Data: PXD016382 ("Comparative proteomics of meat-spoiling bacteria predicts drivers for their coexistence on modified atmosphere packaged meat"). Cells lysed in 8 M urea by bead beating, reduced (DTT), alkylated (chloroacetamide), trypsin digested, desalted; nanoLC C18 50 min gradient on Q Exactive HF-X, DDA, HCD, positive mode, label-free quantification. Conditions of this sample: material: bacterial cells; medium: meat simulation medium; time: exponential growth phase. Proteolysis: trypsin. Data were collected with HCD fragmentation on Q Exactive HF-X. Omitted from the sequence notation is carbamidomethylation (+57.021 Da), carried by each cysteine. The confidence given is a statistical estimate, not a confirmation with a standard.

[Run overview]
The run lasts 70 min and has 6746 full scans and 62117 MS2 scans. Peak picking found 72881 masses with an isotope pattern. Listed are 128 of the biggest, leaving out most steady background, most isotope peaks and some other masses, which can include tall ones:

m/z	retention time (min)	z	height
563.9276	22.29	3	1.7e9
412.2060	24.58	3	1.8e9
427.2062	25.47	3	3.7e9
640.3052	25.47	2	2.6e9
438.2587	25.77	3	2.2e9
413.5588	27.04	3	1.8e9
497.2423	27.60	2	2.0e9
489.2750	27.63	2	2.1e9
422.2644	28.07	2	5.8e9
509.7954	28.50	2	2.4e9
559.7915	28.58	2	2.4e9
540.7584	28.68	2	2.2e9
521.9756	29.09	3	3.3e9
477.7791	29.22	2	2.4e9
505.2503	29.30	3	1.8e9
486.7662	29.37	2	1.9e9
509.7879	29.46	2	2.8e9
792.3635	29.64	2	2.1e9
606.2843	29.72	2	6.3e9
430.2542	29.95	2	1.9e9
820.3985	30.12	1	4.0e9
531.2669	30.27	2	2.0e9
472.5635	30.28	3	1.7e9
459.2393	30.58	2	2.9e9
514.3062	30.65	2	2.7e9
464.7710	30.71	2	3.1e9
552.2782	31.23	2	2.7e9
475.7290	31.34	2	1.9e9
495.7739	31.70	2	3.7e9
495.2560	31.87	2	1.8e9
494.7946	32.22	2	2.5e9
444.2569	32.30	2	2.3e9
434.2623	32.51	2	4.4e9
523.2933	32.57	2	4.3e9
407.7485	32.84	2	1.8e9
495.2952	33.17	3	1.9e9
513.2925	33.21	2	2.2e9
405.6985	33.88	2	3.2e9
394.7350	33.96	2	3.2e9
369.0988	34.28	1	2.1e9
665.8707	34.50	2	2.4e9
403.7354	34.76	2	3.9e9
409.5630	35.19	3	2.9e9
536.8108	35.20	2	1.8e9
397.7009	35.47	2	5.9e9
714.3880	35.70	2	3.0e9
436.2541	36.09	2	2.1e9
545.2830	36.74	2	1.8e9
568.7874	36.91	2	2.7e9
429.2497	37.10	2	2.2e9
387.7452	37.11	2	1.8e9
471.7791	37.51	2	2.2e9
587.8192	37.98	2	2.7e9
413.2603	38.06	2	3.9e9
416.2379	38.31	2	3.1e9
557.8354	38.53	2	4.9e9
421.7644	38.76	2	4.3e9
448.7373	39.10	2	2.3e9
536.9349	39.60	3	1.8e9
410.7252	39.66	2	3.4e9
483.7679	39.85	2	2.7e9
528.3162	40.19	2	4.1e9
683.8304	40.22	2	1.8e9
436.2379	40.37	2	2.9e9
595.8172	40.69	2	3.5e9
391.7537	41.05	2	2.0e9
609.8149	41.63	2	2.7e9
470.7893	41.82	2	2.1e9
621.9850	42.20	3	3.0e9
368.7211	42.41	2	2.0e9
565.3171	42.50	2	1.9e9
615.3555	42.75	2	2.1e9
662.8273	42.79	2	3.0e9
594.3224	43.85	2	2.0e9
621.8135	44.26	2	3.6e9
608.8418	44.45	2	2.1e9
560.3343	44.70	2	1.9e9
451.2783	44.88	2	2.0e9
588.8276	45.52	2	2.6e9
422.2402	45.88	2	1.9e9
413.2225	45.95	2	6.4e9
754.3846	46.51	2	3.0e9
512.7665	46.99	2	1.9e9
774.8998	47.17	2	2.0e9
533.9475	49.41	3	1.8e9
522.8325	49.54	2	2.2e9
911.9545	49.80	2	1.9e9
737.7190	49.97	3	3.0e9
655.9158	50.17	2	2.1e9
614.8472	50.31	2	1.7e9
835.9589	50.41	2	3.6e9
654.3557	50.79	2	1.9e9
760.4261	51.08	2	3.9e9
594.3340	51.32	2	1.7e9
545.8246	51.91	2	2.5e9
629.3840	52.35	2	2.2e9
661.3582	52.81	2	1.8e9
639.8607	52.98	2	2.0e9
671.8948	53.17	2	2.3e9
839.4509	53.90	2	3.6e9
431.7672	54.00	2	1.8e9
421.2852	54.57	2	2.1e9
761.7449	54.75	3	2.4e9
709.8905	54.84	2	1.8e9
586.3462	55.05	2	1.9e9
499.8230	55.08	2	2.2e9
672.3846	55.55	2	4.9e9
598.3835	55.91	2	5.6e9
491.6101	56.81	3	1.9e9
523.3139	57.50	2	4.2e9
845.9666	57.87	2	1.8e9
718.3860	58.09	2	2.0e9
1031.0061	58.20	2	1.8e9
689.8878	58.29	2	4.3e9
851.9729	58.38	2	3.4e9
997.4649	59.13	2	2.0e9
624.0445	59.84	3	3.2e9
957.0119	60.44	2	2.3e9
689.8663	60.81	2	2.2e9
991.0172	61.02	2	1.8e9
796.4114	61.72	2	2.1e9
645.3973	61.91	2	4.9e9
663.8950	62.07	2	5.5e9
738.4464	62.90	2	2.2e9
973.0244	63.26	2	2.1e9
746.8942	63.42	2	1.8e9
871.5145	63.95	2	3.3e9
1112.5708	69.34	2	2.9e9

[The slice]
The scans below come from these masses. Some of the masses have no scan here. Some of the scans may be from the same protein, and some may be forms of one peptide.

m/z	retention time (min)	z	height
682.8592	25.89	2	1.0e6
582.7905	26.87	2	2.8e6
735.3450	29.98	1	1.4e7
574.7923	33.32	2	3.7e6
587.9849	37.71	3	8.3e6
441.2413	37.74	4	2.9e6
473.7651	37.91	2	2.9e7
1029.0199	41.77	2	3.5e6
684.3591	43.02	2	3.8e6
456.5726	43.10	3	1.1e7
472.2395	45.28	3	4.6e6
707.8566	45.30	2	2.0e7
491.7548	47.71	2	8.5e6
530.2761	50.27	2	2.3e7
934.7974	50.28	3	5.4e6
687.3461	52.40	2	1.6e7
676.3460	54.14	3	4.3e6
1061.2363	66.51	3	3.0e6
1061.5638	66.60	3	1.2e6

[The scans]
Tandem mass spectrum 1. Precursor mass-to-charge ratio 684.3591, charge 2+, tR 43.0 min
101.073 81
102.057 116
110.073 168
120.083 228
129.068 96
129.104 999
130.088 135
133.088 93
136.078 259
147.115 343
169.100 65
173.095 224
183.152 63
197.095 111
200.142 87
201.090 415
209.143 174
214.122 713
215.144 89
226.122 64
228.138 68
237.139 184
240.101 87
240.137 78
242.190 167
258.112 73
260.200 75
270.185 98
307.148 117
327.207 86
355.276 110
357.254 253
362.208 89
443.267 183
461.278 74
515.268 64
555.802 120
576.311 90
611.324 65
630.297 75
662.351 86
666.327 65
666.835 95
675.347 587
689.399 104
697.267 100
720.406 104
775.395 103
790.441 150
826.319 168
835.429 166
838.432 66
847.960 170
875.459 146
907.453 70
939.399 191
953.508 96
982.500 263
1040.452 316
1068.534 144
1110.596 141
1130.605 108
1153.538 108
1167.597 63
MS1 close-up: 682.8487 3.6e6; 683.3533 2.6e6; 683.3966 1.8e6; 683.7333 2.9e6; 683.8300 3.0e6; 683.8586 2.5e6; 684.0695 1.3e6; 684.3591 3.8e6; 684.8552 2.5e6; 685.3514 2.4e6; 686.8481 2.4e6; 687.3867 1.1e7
Likeliest peptide: EQKFDFSEPIK (0.90)
Protein: Amino acid ABC transporter substrate-binding protein (CKN69_07150, A0A5F0N2W3)
Fragment matches: 129.104 (y1-H2O), 675.347 (parent-H2O++), 147.115 (y1), 982.500 (y8), 357.254 (y3), 120.083 (F immonium), 242.190 (y2-H2O), 835.429 (y7), 1110.596 (y9), 130.088 (y1-NH3), 555.802 (y9++), 102.057 (a1), 720.406 (y6), 240.101 (b2-H2O), 101.073 (Q immonium), 630.297 (b5-H2O), 260.200 (y2), 258.112 (b2), 611.324 (y10-NH3++), 515.268 (b4-H2O)
Apparently also in the isolation window: VNITLECTECK [z=2] - 214.122 (b2), 307.148 (y2), 327.207 (b3), 826.319 (y6), 939.399 (y7), 1040.452 (y8), 1153.538 (y9)

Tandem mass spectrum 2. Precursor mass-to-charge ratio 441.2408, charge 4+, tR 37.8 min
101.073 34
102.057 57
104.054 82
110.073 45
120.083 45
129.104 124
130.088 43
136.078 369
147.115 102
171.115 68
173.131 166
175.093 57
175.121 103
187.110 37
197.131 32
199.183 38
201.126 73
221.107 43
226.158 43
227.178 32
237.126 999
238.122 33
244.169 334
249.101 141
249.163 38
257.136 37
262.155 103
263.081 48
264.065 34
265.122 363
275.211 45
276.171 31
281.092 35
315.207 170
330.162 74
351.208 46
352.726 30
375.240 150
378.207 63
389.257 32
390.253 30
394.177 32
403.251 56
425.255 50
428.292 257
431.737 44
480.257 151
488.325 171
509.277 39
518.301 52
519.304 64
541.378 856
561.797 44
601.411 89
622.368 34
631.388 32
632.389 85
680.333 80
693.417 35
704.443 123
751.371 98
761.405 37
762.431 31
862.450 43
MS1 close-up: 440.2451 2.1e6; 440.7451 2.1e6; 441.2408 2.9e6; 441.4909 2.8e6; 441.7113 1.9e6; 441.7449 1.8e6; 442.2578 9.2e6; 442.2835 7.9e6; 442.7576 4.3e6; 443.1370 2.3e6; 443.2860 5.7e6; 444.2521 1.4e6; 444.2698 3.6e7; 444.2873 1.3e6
Likeliest peptide: VATPGTLYPTSFHDKK (0.90)
Protein: Amino acid ABC transporter substrate-binding protein (CKN69_07150, A0A5F0N2W3)
Fragment matches: 136.078 (Y immonium), 244.169 (a3), 480.257 (y8++), 129.104 (y1-H2O), 147.115 (y1), 171.115 (b2), 378.207 (internal TLY), 351.208 (b4-H2O), 110.073 (H immonium), 275.211 (y2), 120.083 (F immonium), 862.450 (y7), 130.088 (y1-NH3), 509.277 (b6-H2O), 187.110 (y3-NH3++), 761.405 (y6), 622.368 (b7-H2O)

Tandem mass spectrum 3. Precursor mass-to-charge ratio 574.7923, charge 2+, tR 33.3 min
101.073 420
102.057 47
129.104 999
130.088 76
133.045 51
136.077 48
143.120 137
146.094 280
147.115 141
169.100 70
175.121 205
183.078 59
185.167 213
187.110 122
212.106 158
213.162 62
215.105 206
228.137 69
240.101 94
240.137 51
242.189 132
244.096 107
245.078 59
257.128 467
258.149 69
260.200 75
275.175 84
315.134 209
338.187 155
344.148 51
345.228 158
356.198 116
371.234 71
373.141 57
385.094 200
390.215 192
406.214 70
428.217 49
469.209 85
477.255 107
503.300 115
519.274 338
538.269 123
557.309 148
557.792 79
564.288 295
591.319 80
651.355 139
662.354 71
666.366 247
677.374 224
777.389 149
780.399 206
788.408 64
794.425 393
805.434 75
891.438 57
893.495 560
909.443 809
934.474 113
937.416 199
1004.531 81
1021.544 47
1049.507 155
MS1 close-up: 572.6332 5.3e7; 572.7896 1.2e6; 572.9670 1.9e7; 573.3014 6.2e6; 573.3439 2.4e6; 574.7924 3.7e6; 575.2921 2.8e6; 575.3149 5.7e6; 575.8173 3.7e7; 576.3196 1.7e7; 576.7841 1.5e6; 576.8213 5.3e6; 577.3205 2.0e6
Likeliest peptide: VDEQLSAMQK (0.99)
Protein: Amino acid ABC transporter substrate-binding protein (CKN69_07150, A0A5F0N2W3)
Fragment matches: 129.104 (y1-H2O), 101.073 (Q immonium), 564.288 (y5), 677.374 (y6), 215.105 (b2), 1049.507 (y9), 147.115 (y1), 187.110 (a2), 934.474 (y8), 477.255 (y4), 275.175 (y2), 130.088 (y1-NH3), 805.434 (y7), 406.214 (y3), 258.149 (y2-NH3), 788.408 (y7-NH3), 344.148 (b3), 102.057 (E immonium)

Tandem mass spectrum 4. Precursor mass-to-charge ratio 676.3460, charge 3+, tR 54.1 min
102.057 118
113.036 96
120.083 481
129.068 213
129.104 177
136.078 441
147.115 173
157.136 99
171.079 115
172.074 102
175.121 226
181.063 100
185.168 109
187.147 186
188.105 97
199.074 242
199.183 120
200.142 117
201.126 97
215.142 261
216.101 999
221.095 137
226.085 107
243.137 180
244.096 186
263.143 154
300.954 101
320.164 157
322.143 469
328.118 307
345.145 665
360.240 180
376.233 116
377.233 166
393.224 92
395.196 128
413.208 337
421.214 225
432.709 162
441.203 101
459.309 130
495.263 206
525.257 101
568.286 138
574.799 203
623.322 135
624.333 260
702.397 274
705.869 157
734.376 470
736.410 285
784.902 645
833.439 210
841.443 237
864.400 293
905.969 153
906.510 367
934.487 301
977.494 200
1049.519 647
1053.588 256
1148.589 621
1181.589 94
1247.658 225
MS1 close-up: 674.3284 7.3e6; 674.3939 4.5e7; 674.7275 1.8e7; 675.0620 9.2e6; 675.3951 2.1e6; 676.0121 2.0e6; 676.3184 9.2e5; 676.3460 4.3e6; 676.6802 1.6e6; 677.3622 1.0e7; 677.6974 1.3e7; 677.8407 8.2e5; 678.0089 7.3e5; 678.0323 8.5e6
Likeliest peptide: TNELTGYVVDTMNEVGKR via the M+1 peak (0.99)
Protein: Amino acid ABC transporter substrate-binding protein (CKN69_07150, A0A5F0N2W3)
Fragment matches: 216.101 (b2), 345.145 (b3), 1049.519 (y9), 784.902 (y14++), 1148.589 (y10), 734.376 (y13++), 322.143 (internal TGY), 136.078 (Y immonium), 328.118 (b3-NH3), 934.487 (y8), 702.397 (y6), 215.142 (internal LT), 624.333 (y11++), 199.074 (b2-NH3), 841.443 (y15++), 175.121 (y1), 1247.658 (y11), 421.214 (internal TGYV), 833.439 (y7), 574.799 (y10++), 244.096 (internal NE), 187.147 (internal LT-CO), 243.137 (internal EL), 360.240 (y3), 320.164 (internal GYV), 705.869 (y12++), 263.143 (internal YV), 905.969 (y16++), 221.095 (internal GY), 459.309 (y4), 102.057 (E immonium), 226.085 (internal NE-H2O), 525.257 (y9++), 441.203 (b4-NH3), 188.105 (a2)

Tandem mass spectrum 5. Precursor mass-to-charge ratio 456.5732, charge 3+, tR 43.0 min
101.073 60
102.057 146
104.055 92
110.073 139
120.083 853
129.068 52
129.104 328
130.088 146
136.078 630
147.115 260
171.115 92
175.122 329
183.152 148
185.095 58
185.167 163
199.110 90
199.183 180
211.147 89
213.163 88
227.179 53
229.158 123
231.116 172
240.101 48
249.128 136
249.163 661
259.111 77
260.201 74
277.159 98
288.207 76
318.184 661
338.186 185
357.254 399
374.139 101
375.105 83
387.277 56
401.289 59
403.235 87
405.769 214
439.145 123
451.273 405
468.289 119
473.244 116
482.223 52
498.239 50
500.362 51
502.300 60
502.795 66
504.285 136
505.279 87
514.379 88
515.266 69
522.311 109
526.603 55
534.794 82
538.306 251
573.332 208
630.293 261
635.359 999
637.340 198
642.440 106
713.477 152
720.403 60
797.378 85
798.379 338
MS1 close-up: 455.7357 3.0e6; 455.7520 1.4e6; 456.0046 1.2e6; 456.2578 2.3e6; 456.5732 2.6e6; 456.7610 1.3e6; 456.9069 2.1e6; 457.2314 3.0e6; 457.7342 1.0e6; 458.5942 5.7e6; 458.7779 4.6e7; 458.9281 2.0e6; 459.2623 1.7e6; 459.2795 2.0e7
The same neutral mass as scan 1, at another charge and at about the same time. Recurring here: scan 1's y1, y2, y3 and y6.
Likeliest peptide: EQKFDFSEPIK (0.99)
Protein: Amino acid ABC transporter substrate-binding protein (CKN69_07150, A0A5F0N2W3)
Fragment matches: 120.083 (F immonium), 357.254 (y3), 129.104 (y1-H2O), 630.293 (b5-H2O), 147.115 (y1), 573.332 (y5), 102.057 (a1), 130.088 (y1-NH3), 468.289 (y4-H2O), 260.201 (y2), 515.266 (b4-H2O), 720.403 (y6), 101.073 (Q immonium), 185.095 (b3-NH3++), 240.101 (b2-H2O)
Apparently also in the isolation window: TPAQIILR [z=2] - 175.122 (y1), 199.110 (b2), 288.207 (y2), 401.289 (y3), 514.379 (y4), 642.440 (y5), 713.477 (y6)

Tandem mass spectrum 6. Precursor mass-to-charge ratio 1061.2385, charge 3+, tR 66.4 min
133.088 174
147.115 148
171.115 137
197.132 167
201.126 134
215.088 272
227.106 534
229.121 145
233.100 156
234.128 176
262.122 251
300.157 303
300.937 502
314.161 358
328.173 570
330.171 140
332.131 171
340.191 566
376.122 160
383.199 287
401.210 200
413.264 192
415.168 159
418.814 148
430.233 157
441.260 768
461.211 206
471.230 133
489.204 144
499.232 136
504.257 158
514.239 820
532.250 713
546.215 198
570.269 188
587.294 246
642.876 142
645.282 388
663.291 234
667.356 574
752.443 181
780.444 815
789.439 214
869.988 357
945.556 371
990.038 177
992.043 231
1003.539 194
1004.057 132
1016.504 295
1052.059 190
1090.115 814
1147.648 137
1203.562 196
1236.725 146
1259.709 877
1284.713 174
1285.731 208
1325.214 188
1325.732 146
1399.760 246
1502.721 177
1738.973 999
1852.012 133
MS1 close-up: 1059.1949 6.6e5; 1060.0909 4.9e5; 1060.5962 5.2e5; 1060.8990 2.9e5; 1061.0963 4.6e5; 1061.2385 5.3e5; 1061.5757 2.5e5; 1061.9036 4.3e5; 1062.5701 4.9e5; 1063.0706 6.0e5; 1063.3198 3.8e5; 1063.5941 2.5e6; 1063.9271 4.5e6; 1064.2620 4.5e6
Likeliest peptide: MTVEAMPEIPVMIPEIYYKPTSIGLVMK via the M+1 peak (0.90)
Protein: Amino acid ABC transporter substrate-binding protein (CKN69_07150, A0A5F0N2W3)
Fragment matches: 1738.973 (y15), 1259.709 (y22++), 514.239 (b5-H2O), 1090.115 (y19++), 441.260 (internal IPVM), 532.250 (b5), 667.356 (internal PEIPVM), 328.173 (internal PVM), 340.191 (internal PEI), 645.282 (b6-H2O), 945.556 (y9), 314.161 (b3-H2O), 869.988 (y15++), 300.157 (internal VEA), 215.088 (b2-H2O), 1399.760 (y12), 663.291 (b6), 992.043 (y17++), 461.211 (b4), 401.210 (internal TVEA), 1325.214 (y23++), 332.131 (internal EAM), 504.257 (a5), 233.100 (b2), 147.115 (y1), 1236.725 (y11), 330.171 (internal TVE), 1852.012 (y16), 471.230 (internal MPEI)

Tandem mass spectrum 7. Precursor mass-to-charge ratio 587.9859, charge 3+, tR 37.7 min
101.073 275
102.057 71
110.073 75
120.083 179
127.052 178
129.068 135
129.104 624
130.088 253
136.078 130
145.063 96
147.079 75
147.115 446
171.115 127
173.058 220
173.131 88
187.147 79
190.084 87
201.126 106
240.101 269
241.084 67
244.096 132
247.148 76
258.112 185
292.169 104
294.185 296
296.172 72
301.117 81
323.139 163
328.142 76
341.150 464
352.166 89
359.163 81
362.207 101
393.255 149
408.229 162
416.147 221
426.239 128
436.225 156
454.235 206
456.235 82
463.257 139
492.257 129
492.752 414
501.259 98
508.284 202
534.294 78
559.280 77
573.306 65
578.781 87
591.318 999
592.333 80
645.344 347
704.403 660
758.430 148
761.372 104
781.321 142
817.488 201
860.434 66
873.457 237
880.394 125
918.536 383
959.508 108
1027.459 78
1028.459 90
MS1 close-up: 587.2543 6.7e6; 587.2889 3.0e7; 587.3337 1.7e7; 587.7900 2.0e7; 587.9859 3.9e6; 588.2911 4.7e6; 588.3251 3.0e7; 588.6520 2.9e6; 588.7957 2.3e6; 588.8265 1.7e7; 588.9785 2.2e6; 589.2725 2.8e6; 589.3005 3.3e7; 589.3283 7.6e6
Likeliest peptide: VATPGTLYPTSFHDKK (0.90)
Protein: Amino acid ABC transporter substrate-binding protein (CKN69_07150, A0A5F0N2W3)
Fragment matches: 147.115 (y1), 130.088 (y1-NH3), 120.083 (F immonium), 408.229 (b5-H2O), 136.078 (Y immonium), 426.239 (b5), 171.115 (b2), 959.508 (y8), 110.073 (H immonium)

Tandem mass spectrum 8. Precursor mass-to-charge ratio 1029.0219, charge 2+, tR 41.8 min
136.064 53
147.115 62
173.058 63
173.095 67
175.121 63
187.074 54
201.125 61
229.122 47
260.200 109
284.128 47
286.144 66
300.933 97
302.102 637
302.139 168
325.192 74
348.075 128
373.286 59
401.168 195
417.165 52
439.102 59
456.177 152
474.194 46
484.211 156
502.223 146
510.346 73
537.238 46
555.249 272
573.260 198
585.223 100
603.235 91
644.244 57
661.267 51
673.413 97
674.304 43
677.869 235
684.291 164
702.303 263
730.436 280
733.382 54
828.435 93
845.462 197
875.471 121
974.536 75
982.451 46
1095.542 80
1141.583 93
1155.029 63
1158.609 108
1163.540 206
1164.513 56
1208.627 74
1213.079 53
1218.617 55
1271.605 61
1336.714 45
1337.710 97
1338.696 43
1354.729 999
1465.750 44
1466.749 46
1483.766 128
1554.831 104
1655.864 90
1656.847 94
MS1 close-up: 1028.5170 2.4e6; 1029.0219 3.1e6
Likeliest peptide: DGEVTQEPVNGSNGYHIIK (0.90)
Protein: Foldase protein PrsA (prsA, A0AAW9K647)
Fragment matches: 302.102 (b3), 730.436 (y6), 401.168 (b4), 484.211 (b5-H2O), 502.223 (b5), 260.200 (y2), 673.413 (y5), 1656.847 (y15), 510.346 (y4), 286.144 (internal GEV), 173.058 (b2), 147.115 (y1), 373.286 (y3)

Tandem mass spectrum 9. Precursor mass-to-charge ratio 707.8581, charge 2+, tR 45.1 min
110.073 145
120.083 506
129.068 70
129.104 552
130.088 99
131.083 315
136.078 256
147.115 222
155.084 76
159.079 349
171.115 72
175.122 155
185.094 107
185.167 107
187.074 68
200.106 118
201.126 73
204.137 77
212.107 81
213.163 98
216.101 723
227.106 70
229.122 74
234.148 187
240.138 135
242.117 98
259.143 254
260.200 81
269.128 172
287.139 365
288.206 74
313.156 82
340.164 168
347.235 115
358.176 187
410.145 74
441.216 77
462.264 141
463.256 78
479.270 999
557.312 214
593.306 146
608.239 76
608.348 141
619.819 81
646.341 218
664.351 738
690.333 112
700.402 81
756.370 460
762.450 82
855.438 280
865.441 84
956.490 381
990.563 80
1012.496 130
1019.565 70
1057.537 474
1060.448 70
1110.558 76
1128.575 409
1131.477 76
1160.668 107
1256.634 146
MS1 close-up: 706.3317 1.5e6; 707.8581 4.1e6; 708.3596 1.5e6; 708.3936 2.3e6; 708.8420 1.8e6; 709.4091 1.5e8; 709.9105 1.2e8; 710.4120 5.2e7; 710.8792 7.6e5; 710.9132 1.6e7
Likeliest peptide: SAGAATTVYMDISK (0.99)
Protein: Amino acid ABC transporter substrate-binding protein (CKN69_07150, A0A5F0N2W3)
Fragment matches: 216.101 (b3), 129.104 (y1-H2O), 1057.537 (y9), 756.370 (y6), 1128.575 (y10), 956.490 (y8), 287.139 (b4), 159.079 (b2), 131.083 (a2), 855.438 (y7), 136.078 (Y immonium), 259.143 (a4), 147.115 (y1), 234.148 (y2), 358.176 (b5), 269.128 (b4-H2O), 340.164 (b5-H2O), 1256.634 (y12), 593.306 (y5), 462.264 (y4), 200.106 (internal AGA), 347.235 (y3), 130.088 (y1-NH3), 619.819 (y12-H2O++), 441.216 (b6-H2O), 1110.558 (y10-H2O), 410.145 (internal YMD), 229.122 (internal DI), 201.126 (internal TV), 129.068 (internal AG)

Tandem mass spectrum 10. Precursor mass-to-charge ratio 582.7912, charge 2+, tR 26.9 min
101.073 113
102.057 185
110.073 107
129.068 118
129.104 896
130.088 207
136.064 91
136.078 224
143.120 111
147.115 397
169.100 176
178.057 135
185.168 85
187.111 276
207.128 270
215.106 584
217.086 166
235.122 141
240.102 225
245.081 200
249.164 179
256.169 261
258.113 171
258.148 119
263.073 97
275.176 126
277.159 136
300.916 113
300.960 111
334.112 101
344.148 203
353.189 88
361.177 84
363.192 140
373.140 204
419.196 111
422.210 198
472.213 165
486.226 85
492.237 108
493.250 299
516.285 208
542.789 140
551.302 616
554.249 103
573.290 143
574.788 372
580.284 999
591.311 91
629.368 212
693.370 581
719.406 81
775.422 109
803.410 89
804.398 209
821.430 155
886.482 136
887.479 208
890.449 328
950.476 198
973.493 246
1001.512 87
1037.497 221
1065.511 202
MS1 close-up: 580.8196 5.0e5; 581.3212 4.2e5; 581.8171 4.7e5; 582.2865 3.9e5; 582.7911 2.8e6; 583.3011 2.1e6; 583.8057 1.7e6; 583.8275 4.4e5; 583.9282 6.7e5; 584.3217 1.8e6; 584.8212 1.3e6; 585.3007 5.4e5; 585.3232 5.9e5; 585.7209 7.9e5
Compared with scan 3, the neutral mass is about 16.00 Da heavier. The peaks in common include scan 3's b2, b3, y1 and y2. Shifted by that mass: scan 3's y3 to 422.210, y4 to 493.250, y5 to 580.284, y6 to 693.370, y7 to 821.430.
Likeliest peptide: VDEQLSAM(+15.99)QK (0.99)
Protein: Amino acid ABC transporter substrate-binding protein (CKN69_07150, A0A5F0N2W3)
Fragment matches: 580.284 (y5), 129.104 (y1-H2O), 215.106 (b2), 693.370 (y6), 147.115 (y1), 493.250 (y4), 187.111 (a2), 629.368 (y6-CH4SO), 804.398 (y7-NH3), 516.285 (y5-CH4SO), 130.088 (y1-NH3), 373.140 (internal DEQ), 344.148 (b3), 1065.511 (y9), 950.476 (y8), 422.210 (y3), 102.057 (E immonium), 472.213 (b4), 821.430 (y7), 275.176 (y2), 258.148 (y2-NH3), 101.073 (Q immonium), 486.226 (internal DEQL)

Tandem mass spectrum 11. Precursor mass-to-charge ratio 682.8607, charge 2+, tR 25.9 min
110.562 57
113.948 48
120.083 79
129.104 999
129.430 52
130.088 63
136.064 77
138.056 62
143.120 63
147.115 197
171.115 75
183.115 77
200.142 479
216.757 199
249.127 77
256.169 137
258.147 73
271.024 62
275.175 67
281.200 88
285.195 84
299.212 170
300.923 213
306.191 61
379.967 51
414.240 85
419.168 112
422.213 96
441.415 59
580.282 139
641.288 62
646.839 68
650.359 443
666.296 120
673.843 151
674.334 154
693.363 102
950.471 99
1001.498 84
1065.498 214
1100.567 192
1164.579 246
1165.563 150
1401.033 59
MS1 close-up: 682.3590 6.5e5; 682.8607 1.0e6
Likeliest peptide: AKVDEQLSAM(+15.99)QK via the M+1 peak (0.99)
Protein: Amino acid ABC transporter substrate-binding protein (CKN69_07150, A0A5F0N2W3)
Fragment matches: 129.104 (y1-H2O), 200.142 (b2), 650.359 (parent-CH4SO++), 1164.579 (y10), 1065.498 (y9), 147.115 (y1), 1100.567 (y10-CH4SO), 299.212 (b3), 673.843 (parent-NH3++), 580.282 (y5), 693.363 (y6), 950.471 (y8), 422.213 (y3), 281.200 (b3-H2O), 414.240 (b4), 1001.498 (y9-CH4SO), 183.115 (b2-NH3), 258.147 (y2-NH3), 646.839 (y11++), 275.175 (y2), 130.088 (y1-NH3)

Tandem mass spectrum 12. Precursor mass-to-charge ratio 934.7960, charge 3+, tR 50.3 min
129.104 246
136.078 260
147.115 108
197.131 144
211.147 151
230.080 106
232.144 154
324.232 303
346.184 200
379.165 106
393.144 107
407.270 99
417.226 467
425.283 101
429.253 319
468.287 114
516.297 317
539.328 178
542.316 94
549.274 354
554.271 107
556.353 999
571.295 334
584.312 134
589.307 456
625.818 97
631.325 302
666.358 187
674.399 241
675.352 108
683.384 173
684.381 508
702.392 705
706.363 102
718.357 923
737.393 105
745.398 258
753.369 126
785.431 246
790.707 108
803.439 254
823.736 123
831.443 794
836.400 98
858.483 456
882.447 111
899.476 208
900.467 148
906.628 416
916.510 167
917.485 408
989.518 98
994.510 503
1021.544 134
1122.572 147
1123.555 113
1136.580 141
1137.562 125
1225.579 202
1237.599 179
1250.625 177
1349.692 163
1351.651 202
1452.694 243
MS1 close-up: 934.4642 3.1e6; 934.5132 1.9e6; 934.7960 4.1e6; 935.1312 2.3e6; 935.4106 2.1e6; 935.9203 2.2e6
Likeliest peptide: KYGAEPVIYDNVTNDQYLSDVANGR via the M+1 peak (0.99)
Protein: Amino acid ABC transporter substrate-binding protein (CKN69_07150, A0A5F0N2W3)
Fragment matches: 718.357 (y7), 831.443 (y8), 994.510 (y9), 417.226 (y4), 858.483 (b8), 549.274 (b5), 516.297 (y5), 631.325 (y6), 136.078 (Y immonium), 745.398 (b7), 1452.694 (y13), 1351.651 (y12), 346.184 (y3), 1237.599 (y11), 1250.625 (b11), 1349.692 (b12), 232.144 (y2), 1122.572 (y10), 197.131 (internal PV), 1136.580 (b10), 1021.544 (b9), 675.352 (b12++), 393.144 (internal YDN), 230.080 (internal DN), 625.818 (b11++)

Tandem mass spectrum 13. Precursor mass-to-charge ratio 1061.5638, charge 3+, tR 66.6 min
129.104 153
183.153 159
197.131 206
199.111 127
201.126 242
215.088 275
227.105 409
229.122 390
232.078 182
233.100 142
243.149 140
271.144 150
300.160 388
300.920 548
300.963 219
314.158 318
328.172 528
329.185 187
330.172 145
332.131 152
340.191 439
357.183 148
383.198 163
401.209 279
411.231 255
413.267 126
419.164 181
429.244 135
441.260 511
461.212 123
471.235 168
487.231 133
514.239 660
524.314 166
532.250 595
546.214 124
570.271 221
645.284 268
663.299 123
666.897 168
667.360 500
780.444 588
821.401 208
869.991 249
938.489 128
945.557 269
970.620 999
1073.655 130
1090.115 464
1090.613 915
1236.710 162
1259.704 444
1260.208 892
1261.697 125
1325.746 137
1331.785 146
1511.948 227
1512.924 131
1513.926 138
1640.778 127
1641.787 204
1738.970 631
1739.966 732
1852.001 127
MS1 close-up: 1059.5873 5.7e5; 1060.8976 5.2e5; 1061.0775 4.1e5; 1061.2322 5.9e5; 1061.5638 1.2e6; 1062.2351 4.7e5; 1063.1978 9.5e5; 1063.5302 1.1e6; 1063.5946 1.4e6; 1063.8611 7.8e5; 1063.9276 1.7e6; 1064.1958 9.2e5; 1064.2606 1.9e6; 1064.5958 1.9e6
Likeliest peptide: MTVEAMPEIPVMIPEIYYKPTSIGLVMK via the M+2 peak (0.90)
Protein: Amino acid ABC transporter substrate-binding protein (CKN69_07150, A0A5F0N2W3)
Fragment matches: 1090.613 (y19++ iso1), 1260.208 (y22++ iso1), 1739.966 (y15 iso1), 514.239 (b5-H2O), 1738.970 (y15), 532.250 (b5), 328.172 (internal PVM), 441.260 (internal IPVM), 667.360 (internal PEIPVM), 1090.115 (y19++), 1259.704 (y22++), 340.191 (internal PEI), 300.160 (internal VEA), 314.158 (b3-H2O), 401.209 (internal TVEA), 215.088 (b2-H2O), 945.557 (y9), 645.284 (b6-H2O), 869.991 (y15++), 471.235 (internal MPEI), 1236.710 (y11), 129.104 (y1-H2O), 332.131 (internal EAM), 330.172 (internal TVE), 233.100 (b2), 1073.655 (y10), 663.299 (b6), 461.212 (b4)

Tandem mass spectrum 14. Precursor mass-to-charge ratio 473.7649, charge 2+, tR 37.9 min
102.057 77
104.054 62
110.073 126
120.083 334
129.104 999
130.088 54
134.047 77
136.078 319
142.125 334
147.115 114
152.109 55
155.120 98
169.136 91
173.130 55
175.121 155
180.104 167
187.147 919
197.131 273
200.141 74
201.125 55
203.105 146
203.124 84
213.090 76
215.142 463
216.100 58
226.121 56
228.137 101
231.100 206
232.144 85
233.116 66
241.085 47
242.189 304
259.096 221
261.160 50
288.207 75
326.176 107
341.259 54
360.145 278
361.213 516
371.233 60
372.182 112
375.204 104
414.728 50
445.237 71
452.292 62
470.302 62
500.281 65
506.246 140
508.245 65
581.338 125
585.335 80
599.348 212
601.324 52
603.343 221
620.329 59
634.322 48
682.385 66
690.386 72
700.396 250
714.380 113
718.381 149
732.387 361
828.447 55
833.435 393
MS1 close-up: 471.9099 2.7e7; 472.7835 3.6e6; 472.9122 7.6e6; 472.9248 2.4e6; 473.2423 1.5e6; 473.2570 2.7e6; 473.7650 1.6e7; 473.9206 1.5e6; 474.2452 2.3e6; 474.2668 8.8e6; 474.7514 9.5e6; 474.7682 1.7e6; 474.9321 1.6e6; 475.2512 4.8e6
Likeliest peptide: ITEEIKVD (0.99)
Protein: Amino acid ABC transporter substrate-binding protein (CKN69_07150, A0A5F0N2W3)
Fragment matches: 187.147 (a2), 361.213 (y3), 215.142 (b2), 833.435 (y7), 732.387 (y6), 360.145 (internal TEE), 197.131 (b2-H2O), 603.343 (y5), 714.380 (y6-H2O), 372.182 (internal EEI), 326.176 (b3-H2O), 585.335 (y5-H2O), 134.047 (y1), 102.057 (E immonium), 233.116 (y2), 500.281 (internal EEIK), 470.302 (internal EIKV), 371.233 (internal EIK), 341.259 (internal IKV)

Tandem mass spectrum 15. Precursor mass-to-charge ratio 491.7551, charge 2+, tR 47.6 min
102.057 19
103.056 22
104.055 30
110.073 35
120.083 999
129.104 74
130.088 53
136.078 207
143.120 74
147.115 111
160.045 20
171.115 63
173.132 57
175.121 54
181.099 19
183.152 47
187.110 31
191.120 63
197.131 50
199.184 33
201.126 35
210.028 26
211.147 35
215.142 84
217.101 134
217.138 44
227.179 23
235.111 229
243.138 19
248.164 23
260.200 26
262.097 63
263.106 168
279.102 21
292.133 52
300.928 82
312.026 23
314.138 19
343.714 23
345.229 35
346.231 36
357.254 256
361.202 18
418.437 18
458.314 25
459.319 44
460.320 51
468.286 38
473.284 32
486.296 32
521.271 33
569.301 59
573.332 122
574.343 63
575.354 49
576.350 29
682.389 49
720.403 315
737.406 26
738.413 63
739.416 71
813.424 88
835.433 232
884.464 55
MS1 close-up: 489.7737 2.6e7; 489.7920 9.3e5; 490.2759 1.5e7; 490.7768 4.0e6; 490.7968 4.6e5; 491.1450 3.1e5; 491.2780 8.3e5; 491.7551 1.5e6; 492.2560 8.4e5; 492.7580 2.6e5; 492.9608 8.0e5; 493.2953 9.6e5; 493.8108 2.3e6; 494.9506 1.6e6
Compared with scan 5, this peptide measures about 385.20 Da lighter. Recurring here: that scan's y1, y2, y3, y5 and y6.
Likeliest peptide: FDFSEPIK (0.99)
Protein: Amino acid ABC transporter substrate-binding protein (CKN69_07150, A0A5F0N2W3)
Fragment matches: 120.083 (F immonium), 720.403 (y6), 357.254 (y3), 835.433 (y7), 235.111 (a2), 263.106 (b2), 573.332 (y5), 147.115 (y1), 129.104 (y1-H2O), 130.088 (y1-NH3), 183.152 (internal PI-CO), 468.286 (y4-H2O), 211.147 (internal PI), 486.296 (y4), 260.200 (y2), 102.057 (E immonium), 314.138 (internal SEP)
Apparently also in the isolation window: VAMLSFSTK [z=2] - 171.115 (b2), 248.164 (y2), 569.301 (y5), 682.389 (y6), 813.424 (y7), 884.464 (y8)

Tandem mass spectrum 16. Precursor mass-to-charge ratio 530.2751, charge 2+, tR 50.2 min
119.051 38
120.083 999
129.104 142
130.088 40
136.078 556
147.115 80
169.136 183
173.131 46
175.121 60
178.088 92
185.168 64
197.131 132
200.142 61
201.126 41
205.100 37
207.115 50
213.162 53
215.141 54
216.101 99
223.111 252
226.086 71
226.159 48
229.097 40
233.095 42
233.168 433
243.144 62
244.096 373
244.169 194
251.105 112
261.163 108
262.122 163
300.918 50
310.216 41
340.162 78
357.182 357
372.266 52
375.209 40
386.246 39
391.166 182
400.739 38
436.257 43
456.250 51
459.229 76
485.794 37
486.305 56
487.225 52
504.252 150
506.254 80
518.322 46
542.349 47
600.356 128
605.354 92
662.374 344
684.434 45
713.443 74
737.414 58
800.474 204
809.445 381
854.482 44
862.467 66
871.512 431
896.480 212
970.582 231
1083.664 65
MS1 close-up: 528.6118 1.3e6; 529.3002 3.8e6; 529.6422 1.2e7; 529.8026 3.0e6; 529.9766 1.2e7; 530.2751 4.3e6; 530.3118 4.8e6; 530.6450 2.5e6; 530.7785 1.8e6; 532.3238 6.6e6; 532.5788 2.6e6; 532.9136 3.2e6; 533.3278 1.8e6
Likeliest peptide: YSFGSMIVR (0.99)
Protein: Amino acid ABC transporter substrate-binding protein (CKN69_07150, A0A5F0N2W3)
Fragment matches: 120.083 (F immonium), 136.078 (Y immonium), 809.445 (y7), 662.374 (y6), 223.111 (a2), 896.480 (y8), 251.105 (b2), 605.354 (y5), 175.121 (y1), 518.322 (y4), 233.095 (b2-H2O)
Apparently also in the isolation window: IFNELVASLNNKPK [z=3] - 147.115 (y1), 244.169 (y2), 261.163 (b2), 372.266 (y3), 375.209 (b3), 504.252 (b4), 600.356 (y5), 713.443 (y6), 800.474 (y7), 871.512 (y8), 970.582 (y9), 1083.664 (y10)

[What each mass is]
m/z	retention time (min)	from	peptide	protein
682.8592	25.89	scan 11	AKVDEQLSAM(+15.99)QK via the M+1 peak	Amino acid ABC transporter substrate-binding protein (A0A5F0N2W3)
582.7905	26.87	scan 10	VDEQLSAM(+15.99)QK	Amino acid ABC transporter substrate-binding protein (A0A5F0N2W3)
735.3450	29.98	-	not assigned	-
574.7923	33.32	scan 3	VDEQLSAMQK	Amino acid ABC transporter substrate-binding protein (A0A5F0N2W3)
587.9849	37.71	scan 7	VATPGTLYPTSFHDKK	Amino acid ABC transporter substrate-binding protein (A0A5F0N2W3)
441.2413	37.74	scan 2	VATPGTLYPTSFHDKK	Amino acid ABC transporter substrate-binding protein (A0A5F0N2W3)
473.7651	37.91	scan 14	ITEEIKVD	Amino acid ABC transporter substrate-binding protein (A0A5F0N2W3)
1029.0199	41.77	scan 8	DGEVTQEPVNGSNGYHIIK	prsA
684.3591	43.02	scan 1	EQKFDFSEPIK	Amino acid ABC transporter substrate-binding protein (A0A5F0N2W3)
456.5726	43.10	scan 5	EQKFDFSEPIK	Amino acid ABC transporter substrate-binding protein (A0A5F0N2W3)
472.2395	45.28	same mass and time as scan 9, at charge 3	SAGAATTVYMDISK	Amino acid ABC transporter substrate-binding protein (A0A5F0N2W3)
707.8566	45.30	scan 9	SAGAATTVYMDISK	Amino acid ABC transporter substrate-binding protein (A0A5F0N2W3)
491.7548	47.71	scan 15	FDFSEPIK	Amino acid ABC transporter substrate-binding protein (A0A5F0N2W3)
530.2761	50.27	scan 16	YSFGSMIVR	Amino acid ABC transporter substrate-binding protein (A0A5F0N2W3)
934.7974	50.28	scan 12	KYGAEPVIYDNVTNDQYLSDVANGR via the M+1 peak	Amino acid ABC transporter substrate-binding protein (A0A5F0N2W3)
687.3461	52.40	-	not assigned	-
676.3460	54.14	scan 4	TNELTGYVVDTMNEVGKR via the M+1 peak	Amino acid ABC transporter substrate-binding protein (A0A5F0N2W3)
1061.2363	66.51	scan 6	MTVEAMPEIPVMIPEIYYKPTSIGLVMK via the M+1 peak	Amino acid ABC transporter substrate-binding protein (A0A5F0N2W3)
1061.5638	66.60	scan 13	MTVEAMPEIPVMIPEIYYKPTSIGLVMK via the M+2 peak	Amino acid ABC transporter substrate-binding protein (A0A5F0N2W3)

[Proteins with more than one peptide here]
- Scans 1, 2, 3, 4, 5, 6, 7, 9, 10, 11, 12, 13, 14, 15 and 16: 11 peptides of Amino acid ABC transporter substrate-binding protein (CKN69_07150, A0A5F0N2W3). These scans cover residues 39-72, 110-129, 147-185, 198-225, 233-244 and 269-276 of its 276 residues.